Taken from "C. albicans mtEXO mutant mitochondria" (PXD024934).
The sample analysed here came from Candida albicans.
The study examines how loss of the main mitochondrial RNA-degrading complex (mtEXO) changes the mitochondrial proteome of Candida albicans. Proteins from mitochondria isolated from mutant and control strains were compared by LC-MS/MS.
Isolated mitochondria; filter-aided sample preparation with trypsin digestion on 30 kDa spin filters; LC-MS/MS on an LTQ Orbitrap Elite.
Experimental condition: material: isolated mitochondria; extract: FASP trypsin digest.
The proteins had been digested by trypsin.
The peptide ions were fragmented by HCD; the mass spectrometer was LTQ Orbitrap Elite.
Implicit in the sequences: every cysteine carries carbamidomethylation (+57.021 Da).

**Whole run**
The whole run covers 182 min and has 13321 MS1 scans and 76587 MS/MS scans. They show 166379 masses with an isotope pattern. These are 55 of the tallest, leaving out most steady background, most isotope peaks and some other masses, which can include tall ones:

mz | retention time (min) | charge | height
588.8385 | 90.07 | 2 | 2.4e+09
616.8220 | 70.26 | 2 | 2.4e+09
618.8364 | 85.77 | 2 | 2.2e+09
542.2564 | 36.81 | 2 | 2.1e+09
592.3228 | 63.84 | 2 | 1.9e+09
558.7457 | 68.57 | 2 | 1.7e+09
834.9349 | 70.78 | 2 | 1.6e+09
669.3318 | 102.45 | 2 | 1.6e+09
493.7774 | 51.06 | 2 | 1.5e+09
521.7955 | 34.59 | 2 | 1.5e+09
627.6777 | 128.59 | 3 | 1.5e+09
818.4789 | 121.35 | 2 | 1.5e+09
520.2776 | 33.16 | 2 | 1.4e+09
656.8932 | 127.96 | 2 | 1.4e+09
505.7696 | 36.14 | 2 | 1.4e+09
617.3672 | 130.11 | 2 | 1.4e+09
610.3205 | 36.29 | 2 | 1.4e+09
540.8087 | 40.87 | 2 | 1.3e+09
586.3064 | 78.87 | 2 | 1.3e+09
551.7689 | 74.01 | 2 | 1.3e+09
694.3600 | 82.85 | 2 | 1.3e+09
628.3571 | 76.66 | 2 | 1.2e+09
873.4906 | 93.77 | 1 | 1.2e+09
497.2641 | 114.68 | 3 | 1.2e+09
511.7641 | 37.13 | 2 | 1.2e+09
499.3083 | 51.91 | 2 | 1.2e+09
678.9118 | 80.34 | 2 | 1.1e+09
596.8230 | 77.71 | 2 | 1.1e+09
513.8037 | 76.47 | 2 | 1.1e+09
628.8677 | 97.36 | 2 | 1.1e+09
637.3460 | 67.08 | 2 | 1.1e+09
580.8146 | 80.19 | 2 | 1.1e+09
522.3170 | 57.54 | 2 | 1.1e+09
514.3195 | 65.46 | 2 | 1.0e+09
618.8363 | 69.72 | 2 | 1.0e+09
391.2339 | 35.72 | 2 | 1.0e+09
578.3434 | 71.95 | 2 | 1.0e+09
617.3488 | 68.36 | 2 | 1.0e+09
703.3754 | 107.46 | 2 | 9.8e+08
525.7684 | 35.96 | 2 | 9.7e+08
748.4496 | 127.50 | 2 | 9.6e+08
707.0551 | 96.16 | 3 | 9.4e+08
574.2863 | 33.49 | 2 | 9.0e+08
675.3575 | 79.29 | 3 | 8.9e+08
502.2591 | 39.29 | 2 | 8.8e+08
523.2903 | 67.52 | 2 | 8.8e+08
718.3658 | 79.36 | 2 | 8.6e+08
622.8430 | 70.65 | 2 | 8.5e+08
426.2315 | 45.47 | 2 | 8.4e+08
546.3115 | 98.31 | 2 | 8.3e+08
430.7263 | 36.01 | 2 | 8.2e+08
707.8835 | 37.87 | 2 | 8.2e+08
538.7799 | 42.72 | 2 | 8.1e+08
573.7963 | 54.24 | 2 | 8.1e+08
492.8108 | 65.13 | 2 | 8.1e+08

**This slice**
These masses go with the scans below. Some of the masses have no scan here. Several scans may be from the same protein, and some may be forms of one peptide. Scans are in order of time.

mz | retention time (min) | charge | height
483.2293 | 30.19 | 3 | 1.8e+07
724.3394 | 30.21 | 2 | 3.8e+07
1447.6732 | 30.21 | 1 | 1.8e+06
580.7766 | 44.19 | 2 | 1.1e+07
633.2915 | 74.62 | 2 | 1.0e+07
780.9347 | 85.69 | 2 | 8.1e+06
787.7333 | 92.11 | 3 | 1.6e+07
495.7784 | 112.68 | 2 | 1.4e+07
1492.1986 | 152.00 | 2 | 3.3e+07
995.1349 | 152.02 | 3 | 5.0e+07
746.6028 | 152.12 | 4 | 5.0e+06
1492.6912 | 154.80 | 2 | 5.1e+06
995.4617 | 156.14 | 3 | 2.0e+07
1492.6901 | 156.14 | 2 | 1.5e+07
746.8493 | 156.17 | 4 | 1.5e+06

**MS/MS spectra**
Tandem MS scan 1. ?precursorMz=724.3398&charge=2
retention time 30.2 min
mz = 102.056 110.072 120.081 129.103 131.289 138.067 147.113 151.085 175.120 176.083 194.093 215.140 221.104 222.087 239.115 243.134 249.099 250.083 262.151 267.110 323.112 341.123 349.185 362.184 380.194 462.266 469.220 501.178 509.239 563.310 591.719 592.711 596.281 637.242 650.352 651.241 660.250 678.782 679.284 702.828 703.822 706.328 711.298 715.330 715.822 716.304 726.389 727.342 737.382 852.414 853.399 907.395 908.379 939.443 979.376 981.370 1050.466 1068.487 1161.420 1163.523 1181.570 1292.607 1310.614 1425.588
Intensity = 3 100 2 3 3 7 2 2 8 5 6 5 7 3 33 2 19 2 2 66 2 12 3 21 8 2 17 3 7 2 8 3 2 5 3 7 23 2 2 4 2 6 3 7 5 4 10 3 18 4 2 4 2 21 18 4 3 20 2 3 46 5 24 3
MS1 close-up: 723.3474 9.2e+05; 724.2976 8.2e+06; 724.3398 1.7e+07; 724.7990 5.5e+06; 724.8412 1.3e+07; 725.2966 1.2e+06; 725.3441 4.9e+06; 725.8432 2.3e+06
Proposed peptide: HELESDSSTLSSR
Confidence in the match: high
Source protein: Uncharacterized protein (CAALFM_C304620CA, Q5ANI3)
Peaks accounted for: 110.072 [imm. H], 267.110 [b2], 1181.570 [y11], 239.115 [a2], 1310.614 [y12], 939.443 [y9], 362.184 [b3-H2O], 1068.487 [y10], 249.099 [b2-H2O], 737.382 [y7], 175.120 [y1], 380.194 [b3], 715.330 [parent-H2O^2], 509.239 [b4], 715.822 [parent-NH3^2], 215.140 [internal TL], 1292.607 [y12-H2O], 852.414 [y8], 349.185 [y3], 650.352 [y6], 1050.466 [y10-H2O], 711.298 [b6], 102.056 [imm. E], 462.266 [y4], 243.134 [internal EL], 262.151 [y2]

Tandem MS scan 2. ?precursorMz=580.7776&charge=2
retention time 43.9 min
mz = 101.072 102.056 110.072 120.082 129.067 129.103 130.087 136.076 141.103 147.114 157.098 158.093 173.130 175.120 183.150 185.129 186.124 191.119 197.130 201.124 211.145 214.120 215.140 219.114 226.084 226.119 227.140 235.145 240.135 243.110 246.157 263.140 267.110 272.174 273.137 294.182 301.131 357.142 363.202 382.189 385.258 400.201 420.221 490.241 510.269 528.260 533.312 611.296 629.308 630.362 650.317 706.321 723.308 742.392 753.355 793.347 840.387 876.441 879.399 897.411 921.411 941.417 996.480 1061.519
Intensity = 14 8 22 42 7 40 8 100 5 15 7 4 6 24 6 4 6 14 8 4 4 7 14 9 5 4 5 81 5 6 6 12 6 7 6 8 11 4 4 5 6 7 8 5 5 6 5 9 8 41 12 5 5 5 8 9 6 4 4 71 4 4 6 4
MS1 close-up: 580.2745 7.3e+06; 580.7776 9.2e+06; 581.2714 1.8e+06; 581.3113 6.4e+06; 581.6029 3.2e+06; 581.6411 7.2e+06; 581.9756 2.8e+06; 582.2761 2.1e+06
Proposed peptide: YVGSGDAFSTR selected as M+1
Confidence in the match: high
Source protein: Uncharacterized protein (CAALFM_C304620CA, Q5ANI3)
Peaks accounted for: 136.076 [imm. Y], 235.145 [a2], 897.411 [y9], 120.082 [imm. F], 129.103 [internal VG-CO], 175.120 [y1], 191.119 [internal AF-CO], 263.140 [b2], 219.114 [internal AF], 753.355 [y7], 157.098 [internal VG], 840.387 [y8], 996.480 [y10], 510.269 [y4], 363.202 [y3], 158.093 [y1-NH3], 879.399 [y9-H2O]

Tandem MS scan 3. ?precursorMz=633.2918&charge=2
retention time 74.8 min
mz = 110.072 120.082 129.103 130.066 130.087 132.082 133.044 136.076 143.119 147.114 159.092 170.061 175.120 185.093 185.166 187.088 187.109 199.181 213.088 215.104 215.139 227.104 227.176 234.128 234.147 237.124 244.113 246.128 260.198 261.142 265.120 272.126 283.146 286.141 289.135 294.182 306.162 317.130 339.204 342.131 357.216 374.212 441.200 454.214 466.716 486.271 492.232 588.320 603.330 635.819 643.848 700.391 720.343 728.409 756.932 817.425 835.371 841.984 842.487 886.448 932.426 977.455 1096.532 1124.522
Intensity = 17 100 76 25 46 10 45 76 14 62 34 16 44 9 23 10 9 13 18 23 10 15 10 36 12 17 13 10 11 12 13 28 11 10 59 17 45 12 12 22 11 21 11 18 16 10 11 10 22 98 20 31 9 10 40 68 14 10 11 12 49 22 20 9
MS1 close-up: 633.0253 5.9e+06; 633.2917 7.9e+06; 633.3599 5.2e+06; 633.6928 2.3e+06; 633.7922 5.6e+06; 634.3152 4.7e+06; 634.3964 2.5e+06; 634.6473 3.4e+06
Proposed peptide: WFPDEVEESK
Confidence in the match: high
Source protein: Uncharacterized protein (CAALFM_C304620CA, Q5ANI3)
Peaks accounted for: 120.082 [imm. F], 129.103 [y1-H2O], 147.114 [y1], 932.426 [y8], 130.087 [y1-NH3], 306.162 [a2], 159.092 [imm. W], 342.131 [internal PDE], 466.716 [y8^2], 835.371 [y7], 234.147 [y2], 492.232 [y4], 441.200 [internal PDEV], 720.343 [y6]

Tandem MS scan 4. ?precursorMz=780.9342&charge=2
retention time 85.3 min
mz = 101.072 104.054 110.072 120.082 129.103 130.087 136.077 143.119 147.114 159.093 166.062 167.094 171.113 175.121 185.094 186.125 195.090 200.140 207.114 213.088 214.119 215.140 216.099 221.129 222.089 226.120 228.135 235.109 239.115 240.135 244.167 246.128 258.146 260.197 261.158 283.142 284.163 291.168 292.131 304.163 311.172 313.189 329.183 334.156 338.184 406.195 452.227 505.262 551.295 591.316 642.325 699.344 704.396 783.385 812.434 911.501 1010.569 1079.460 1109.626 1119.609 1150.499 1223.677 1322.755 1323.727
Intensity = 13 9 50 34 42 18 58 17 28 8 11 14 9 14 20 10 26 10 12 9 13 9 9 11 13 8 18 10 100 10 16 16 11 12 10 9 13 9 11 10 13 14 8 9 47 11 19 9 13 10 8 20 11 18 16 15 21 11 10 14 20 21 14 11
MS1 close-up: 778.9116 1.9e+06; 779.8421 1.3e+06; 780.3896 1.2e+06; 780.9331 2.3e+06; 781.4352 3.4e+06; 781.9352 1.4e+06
Proposed peptide: THVNVVVIGHVDSGK
Confidence in the match: high
Source protein: Elongation factor 1-alpha 1 (TEF1, P0CY35)
Peaks accounted for: 239.115 [b2], 110.072 [imm. H], 338.184 [b3], 129.103 [y1-H2O], 147.114 [y1], 1010.569 [y10], 1223.677 [y12], 699.344 [y7], 452.227 [b4], 130.087 [y1-NH3], 812.434 [y8], 911.501 [y9], 313.189 [internal VNV], 1322.755 [y13], 551.295 [b5], 406.195 [y4], 186.125 [y2-H2O], 1109.626 [y11], 505.262 [y5], 291.168 [y3], 642.325 [y6]

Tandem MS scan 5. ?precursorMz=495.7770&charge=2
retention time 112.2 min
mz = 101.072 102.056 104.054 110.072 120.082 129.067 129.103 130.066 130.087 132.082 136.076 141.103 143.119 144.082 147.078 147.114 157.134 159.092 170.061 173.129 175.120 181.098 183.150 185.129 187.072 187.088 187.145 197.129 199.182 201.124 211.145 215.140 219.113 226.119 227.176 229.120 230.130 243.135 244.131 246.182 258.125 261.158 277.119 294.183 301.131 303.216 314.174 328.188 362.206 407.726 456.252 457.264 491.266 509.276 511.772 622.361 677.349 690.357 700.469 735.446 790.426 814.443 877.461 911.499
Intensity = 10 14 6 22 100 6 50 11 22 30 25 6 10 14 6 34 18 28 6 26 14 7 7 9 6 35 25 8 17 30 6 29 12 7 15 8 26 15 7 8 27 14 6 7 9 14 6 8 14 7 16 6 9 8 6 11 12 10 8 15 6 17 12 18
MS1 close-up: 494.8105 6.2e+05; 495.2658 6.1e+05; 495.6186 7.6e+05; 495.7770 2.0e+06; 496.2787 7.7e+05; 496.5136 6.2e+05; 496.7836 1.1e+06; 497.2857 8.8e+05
Proposed peptide: LSLWNMVK
Confidence in the match: high
Source protein: Uncharacterized protein (CAALFM_C304620CA, Q5ANI3)
Peaks accounted for: 129.103 [y1-H2O], 147.114 [y1], 201.124 [b2], 159.092 [imm. W], 173.129 [a2], 130.087 [y1-NH3], 877.461 [y7], 677.349 [y5], 491.266 [y4], 246.182 [y2], 790.426 [y6], 104.054 [imm. M]

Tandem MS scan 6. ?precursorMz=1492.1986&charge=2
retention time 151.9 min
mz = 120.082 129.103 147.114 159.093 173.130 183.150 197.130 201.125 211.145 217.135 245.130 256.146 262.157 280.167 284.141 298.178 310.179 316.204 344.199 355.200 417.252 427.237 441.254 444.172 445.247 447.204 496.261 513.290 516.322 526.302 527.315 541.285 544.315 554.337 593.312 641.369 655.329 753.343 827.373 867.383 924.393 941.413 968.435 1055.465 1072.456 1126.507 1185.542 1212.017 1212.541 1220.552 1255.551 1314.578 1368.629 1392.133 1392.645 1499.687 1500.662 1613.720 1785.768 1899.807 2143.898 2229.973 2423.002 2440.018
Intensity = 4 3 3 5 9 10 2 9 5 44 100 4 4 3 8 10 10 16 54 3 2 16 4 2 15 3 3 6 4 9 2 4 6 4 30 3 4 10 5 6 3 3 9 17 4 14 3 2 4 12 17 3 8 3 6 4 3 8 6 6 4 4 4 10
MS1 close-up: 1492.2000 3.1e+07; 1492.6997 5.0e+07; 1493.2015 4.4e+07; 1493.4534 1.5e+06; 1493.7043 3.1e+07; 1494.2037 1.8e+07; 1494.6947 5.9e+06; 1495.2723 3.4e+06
Proposed peptide: TVPFVPISGWNGDNMIEASTNCPWYK
Confidence in the match: high
Source protein: a variant or close relative of Elongation factor 1-alpha 1 (TEF1, P0CY35)
Peaks accounted for: 245.130 [internal PF], 344.199 [internal VPF], 217.135 [internal PF-CO], 593.312 [y4], 1255.551 [y10], 1055.465 [y8], 427.237 [b4-H2O], 445.247 [b4], 1126.507 [y9], 1220.552 [y21^2], 753.343 [y5], 298.178 [b3], 310.179 [y2], 183.150 [internal PI-CO], 526.302 [b5-H2O], 173.130 [a2], 201.125 [b2], 968.435 [y7], 1368.629 [y11], 1613.720 [y13], 284.141 [internal PW], 1899.807 [y16], 1785.768 [y15], 1392.645 [y24^2 isotope], 544.315 [b5], 867.383 [y6], 159.093 [imm. W], 211.145 [internal PI], 516.322 [a5], 256.146 [internal PW-CO], 554.337 [internal PFVPI], 1499.687 [y12], 120.082 [imm. F], 441.254 [internal PFVP], 496.261 [y3], 280.167 [b3-H2O], 1392.133 [y24^2], 447.204 [internal PWY], 641.369 [b6], 129.103 [y1-H2O], 355.200 [internal PISG], 147.114 [y1], 941.413 [y16-H2O^2], 417.252 [a4], 197.130 [internal VP], 444.172 [internal CPW]

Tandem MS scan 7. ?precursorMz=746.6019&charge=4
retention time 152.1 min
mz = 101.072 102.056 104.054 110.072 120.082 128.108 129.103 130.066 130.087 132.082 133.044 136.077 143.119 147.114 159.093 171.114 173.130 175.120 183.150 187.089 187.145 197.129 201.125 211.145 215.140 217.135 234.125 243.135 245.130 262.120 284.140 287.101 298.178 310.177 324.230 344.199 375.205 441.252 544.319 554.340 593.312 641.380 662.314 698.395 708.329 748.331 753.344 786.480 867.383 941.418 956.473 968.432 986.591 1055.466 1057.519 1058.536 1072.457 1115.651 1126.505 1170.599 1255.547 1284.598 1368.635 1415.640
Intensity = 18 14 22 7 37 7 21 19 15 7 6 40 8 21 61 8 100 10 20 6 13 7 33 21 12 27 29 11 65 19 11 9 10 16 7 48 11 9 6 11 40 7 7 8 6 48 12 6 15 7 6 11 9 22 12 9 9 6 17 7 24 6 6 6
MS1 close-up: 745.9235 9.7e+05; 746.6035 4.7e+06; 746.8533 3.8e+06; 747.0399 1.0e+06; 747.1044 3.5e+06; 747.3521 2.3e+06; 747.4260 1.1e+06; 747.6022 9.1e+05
Same neutral mass as scan 6, in a different charge state and at about the same time. Recurring here: scan 6's y4, y5, y6, y7, y8, y9, y10 and y11.
Proposed peptide: TVPFVPISGWNGDNMIEASTNCPWYK
Confidence in the match: high
Source protein: a variant or close relative of Elongation factor 1-alpha 1 (TEF1, P0CY35)
Peaks accounted for: 173.130 [a2], 245.130 [internal PF], 159.093 [imm. W], 344.199 [internal VPF], 593.312 [y4], 136.077 [imm. Y], 120.082 [imm. F], 201.125 [b2], 217.135 [internal PF-CO], 1255.547 [y10], 104.054 [imm. M], 1055.466 [y8], 147.114 [y1], 129.103 [y1-H2O], 211.145 [internal PI], 183.150 [internal PI-CO], 1126.505 [y9], 310.177 [y2], 867.383 [y6], 130.087 [y1-NH3], 102.056 [imm. E], 753.344 [y5], 215.140 [internal IE-CO], 554.340 [internal PFVPI], 968.432 [y7], 284.140 [internal PW], 243.135 [internal IE], 298.178 [b3], 441.252 [internal PFVP], 287.101 [internal NGD], 197.129 [internal VP], 133.044 [imm. C(cam)], 1368.635 [y11], 544.319 [b5]

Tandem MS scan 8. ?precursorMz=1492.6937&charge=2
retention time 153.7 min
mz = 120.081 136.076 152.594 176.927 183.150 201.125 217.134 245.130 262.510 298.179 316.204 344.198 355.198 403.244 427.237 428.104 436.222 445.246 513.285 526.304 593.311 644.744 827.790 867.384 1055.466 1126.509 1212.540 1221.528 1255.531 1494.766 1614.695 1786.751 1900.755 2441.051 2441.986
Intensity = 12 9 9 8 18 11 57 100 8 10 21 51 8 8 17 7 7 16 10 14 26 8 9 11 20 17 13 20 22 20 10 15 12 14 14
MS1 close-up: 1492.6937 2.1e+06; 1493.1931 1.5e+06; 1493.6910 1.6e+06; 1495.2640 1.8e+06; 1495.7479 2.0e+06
Against scan 6, this peptide measures about 0.99 Da heavier. Shared peaks include scan 6's b2, b3, b4, y4, y6, y8, y9 and y10. Shifted by that mass: scan 6's y13 to 1614.695, y15 to 1786.751.
Proposed peptide: TVPFVPISGWNGDN(+0.98)MIEASTNCPWYK
Confidence in the match: fairly high
Source protein: a variant or close relative of Elongation factor 1-alpha 1 (TEF1, P0CY35)
Peaks accounted for: 344.198 [internal VPF], 593.311 [y4], 1255.531 [y10], 1055.466 [y8], 427.237 [b4-H2O], 1126.509 [y9], 445.246 [b4], 1786.751 [y15], 526.304 [b5-H2O], 2441.051 [y21], 1212.540 [y21-NH3^2], 120.081 [imm. F], 1900.755 [y16], 867.384 [y6], 201.125 [b2], 1614.695 [y13], 298.179 [b3], 136.076 [imm. Y], 355.198 [internal PISG]

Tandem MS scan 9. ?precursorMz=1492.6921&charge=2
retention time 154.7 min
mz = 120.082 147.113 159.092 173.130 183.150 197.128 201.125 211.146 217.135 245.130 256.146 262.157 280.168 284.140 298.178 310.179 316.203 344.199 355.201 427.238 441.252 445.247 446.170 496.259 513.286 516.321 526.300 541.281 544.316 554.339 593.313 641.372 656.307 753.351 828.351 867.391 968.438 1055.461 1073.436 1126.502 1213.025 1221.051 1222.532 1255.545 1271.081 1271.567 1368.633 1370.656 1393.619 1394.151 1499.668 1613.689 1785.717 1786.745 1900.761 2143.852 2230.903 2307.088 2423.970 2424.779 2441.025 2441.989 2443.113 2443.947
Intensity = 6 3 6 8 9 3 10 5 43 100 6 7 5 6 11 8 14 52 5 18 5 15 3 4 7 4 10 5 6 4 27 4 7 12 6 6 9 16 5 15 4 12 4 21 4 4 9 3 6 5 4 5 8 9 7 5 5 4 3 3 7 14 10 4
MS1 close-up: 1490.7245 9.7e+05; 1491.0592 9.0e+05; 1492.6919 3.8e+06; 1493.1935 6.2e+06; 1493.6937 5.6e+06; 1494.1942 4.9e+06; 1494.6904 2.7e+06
Same precursor as scan 8. Recurring here: that scan's y4, y6, y8, y9, y10, y15, y16 and y21.
Proposed peptide: TVPFVPISGWNGDN(+0.98)MIEASTNCPWYK
Confidence in the match: fairly high
Other possibilities: TVPFVPISGWN(+0.98)GDNMIEASTNCPWYK [very low]
Source protein: a variant or close relative of Elongation factor 1-alpha 1 (TEF1, P0CY35)
Peaks accounted for, assuming the first: 245.130 [internal PF], 344.199 [internal VPF], 217.135 [internal PF-CO], 593.313 [y4], 1255.545 [y10], 427.238 [b4-H2O], 1055.461 [y8], 445.247 [b4], 1126.502 [y9], 753.351 [y5], 1221.051 [y21^2], 298.178 [b3], 201.125 [b2], 526.300 [b5-H2O], 183.150 [internal PI-CO], 1368.633 [y11], 968.438 [y7], 1786.745 [y15], 173.130 [a2], 310.179 [y2], 2441.025 [y21], 1900.761 [y16], 544.316 [b5], 120.082 [imm. F], 256.146 [internal PW-CO], 284.140 [internal PW], 159.092 [imm. W], 867.391 [y6], 211.146 [internal PI], 441.252 [internal PFVP], 541.281 [internal PISGW], 2143.852 [y18], 355.201 [internal PISG], 280.168 [b3-H2O], 2230.903 [y19], 554.339 [internal PFVPI], 496.259 [y3], 641.372 [b6], 1499.668 [y12], 516.321 [a5], 147.113 [y1], 1370.656 [b13], 197.128 [internal VP]

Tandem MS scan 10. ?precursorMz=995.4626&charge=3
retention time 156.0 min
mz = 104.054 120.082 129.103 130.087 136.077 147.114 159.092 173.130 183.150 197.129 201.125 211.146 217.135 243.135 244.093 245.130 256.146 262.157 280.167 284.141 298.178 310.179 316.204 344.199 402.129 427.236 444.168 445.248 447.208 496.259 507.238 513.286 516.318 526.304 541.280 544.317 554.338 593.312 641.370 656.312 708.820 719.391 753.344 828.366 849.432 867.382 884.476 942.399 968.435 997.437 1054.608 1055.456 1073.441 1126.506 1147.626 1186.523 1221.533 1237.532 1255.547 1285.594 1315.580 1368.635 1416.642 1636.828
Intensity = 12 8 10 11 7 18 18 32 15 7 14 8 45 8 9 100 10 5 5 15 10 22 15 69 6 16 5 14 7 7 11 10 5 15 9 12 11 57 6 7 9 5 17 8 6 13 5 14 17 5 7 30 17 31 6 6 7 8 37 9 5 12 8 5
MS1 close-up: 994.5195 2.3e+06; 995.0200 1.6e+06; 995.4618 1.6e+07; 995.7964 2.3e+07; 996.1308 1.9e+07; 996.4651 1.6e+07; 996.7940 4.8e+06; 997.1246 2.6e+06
The same neutral mass as scan 9, in a different charge state. A modification may sit on another residue here, which would move the fragments between the two sites. The peaks in common include that scan's y3, y4, y5, y6, y7, y9, y10 and y11.
Proposed peptide: TVPFVPISGWN(+0.98)GDNMIEASTNCPWYK
Confidence in the match: medium
Other possibilities: TVPFVPISGWNGDN(+0.98)MIEASTNCPWYK [very low]
Source protein: a variant or close relative of Elongation factor 1-alpha 1 (TEF1, P0CY35)
Peaks accounted for, assuming the first: 245.130 [internal PF], 344.199 [internal VPF], 593.312 [y4], 217.135 [internal PF-CO], 1255.547 [y10], 173.130 [a2], 1126.506 [y9], 310.179 [y2], 159.092 [imm. W], 147.114 [y1], 968.435 [y7], 753.344 [y5], 427.236 [b4-H2O], 284.141 [internal PW], 183.150 [internal PI-CO], 526.304 [b5-H2O], 201.125 [b2], 445.248 [b4], 867.382 [y6], 104.054 [imm. M], 1368.635 [y11], 544.317 [b5], 554.338 [internal PFVPI], 130.087 [y1-NH3], 298.178 [b3], 129.103 [y1-H2O], 256.146 [internal PW-CO], 541.280 [internal PISGW], 211.146 [internal PI], 243.135 [internal IE], 120.082 [imm. F], 1237.532 [y10-H2O], 447.208 [internal PWY], 136.077 [imm. Y], 496.259 [y3], 656.312 [internal PISGWN(+0.98)], 197.129 [internal VP], 402.129 [internal N(+0.98)GDN], 641.370 [b6], 516.318 [a5], 280.167 [b3-H2O]

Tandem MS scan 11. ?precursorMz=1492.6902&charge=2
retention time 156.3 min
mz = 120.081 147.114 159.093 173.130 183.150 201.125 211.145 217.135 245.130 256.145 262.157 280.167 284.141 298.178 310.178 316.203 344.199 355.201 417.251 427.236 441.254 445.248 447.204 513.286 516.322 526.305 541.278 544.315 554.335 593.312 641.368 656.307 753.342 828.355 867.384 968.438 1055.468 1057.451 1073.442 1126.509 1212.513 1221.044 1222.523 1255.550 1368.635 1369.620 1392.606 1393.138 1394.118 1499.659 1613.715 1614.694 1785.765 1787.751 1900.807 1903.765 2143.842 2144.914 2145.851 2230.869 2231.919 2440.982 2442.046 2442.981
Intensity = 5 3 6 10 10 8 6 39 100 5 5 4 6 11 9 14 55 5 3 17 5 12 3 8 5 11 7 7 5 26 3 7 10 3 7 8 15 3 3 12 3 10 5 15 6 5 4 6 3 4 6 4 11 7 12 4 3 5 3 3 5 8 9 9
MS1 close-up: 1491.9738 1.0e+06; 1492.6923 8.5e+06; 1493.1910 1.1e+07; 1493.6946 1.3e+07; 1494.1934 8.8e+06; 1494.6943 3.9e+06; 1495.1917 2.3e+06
The same precursor as scan 9, but 2 min later. A modification may sit on another residue here, which would move the fragments between the two sites. Recurring here: scan 9's y6, y7, y8, y9, y10, y11, y12 and y21^2.
Proposed peptide: TVPFVPISGWN(+0.98)GDNMIEASTNCPWYK
Confidence in the match: high
Source protein: a variant or close relative of Elongation factor 1-alpha 1 (TEF1, P0CY35)
Peaks accounted for: 245.130 [internal PF], 344.199 [internal VPF], 217.135 [internal PF-CO], 593.312 [y4], 427.236 [b4-H2O], 1055.468 [y8], 1255.550 [y10], 1126.509 [y9], 1900.807 [y16], 445.248 [b4], 298.178 [b3], 526.305 [b5-H2O], 1785.765 [y15], 173.130 [a2], 1221.044 [y21^2], 183.150 [internal PI-CO], 753.342 [y5], 310.178 [y2], 968.438 [y7], 201.125 [b2], 541.278 [internal PISGW], 656.307 [internal PISGWN(+0.98)], 544.315 [b5], 867.384 [y6], 284.141 [internal PW], 159.093 [imm. W], 211.145 [internal PI], 1613.715 [y13], 1368.635 [y11], 554.335 [internal PFVPI], 516.322 [a5], 355.201 [internal PISG], 256.145 [internal PW-CO], 120.081 [imm. F], 441.254 [internal PFVP], 280.167 [b3-H2O], 1499.659 [y12], 447.204 [internal PWY], 417.251 [a4], 641.368 [b6], 147.114 [y1], 1212.513 [y21-NH3^2]

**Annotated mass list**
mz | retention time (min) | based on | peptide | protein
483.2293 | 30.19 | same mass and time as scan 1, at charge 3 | HELESDSSTLSSR | Uncharacterized protein (Q5ANI3)
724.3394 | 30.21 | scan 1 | HELESDSSTLSSR | Uncharacterized protein (Q5ANI3)
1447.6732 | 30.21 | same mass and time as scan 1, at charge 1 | HELESDSSTLSSR | Uncharacterized protein (Q5ANI3)
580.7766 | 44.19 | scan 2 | YVGSGDAFSTR selected as M+1 | Uncharacterized protein (Q5ANI3)
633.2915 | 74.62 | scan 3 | WFPDEVEESK | Uncharacterized protein (Q5ANI3)
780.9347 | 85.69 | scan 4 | THVNVVVIGHVDSGK | TEF1
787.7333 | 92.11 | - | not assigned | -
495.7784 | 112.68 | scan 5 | LSLWNMVK | Uncharacterized protein (Q5ANI3)
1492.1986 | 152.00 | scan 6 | TVPFVPISGWNGDNMIEASTNCPWYK | a variant or close relative of TEF1
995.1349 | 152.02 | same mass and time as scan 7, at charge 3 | TVPFVPISGWNGDNMIEASTNCPWYK | a variant or close relative of TEF1
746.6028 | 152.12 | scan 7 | TVPFVPISGWNGDNMIEASTNCPWYK | a variant or close relative of TEF1
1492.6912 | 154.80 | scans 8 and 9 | TVPFVPISGWNGDN(+0.98)MIEASTNCPWYK | a variant or close relative of TEF1
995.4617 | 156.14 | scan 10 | TVPFVPISGWN(+0.98)GDNMIEASTNCPWYK (site uncertain) | a variant or close relative of TEF1
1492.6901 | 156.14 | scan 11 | TVPFVPISGWN(+0.98)GDNMIEASTNCPWYK | a variant or close relative of TEF1
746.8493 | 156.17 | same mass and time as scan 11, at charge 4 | TVPFVPISGWN(+0.98)GDNMIEASTNCPWYK | a variant or close relative of TEF1

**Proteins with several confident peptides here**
- Scans 1, 2, 3 and 5: 4 peptides of Uncharacterized protein (CAALFM_C304620CA, Q5ANI3). These scans cover residues 44-56, 89-99, 105-112 and 115-124 of its 136 residues.
- Scans 4, 6, 7, 8, 9, 10 and 11: 2 peptides of Elongation factor 1-alpha 1 (TEF1, P0CY35) or of its close relatives.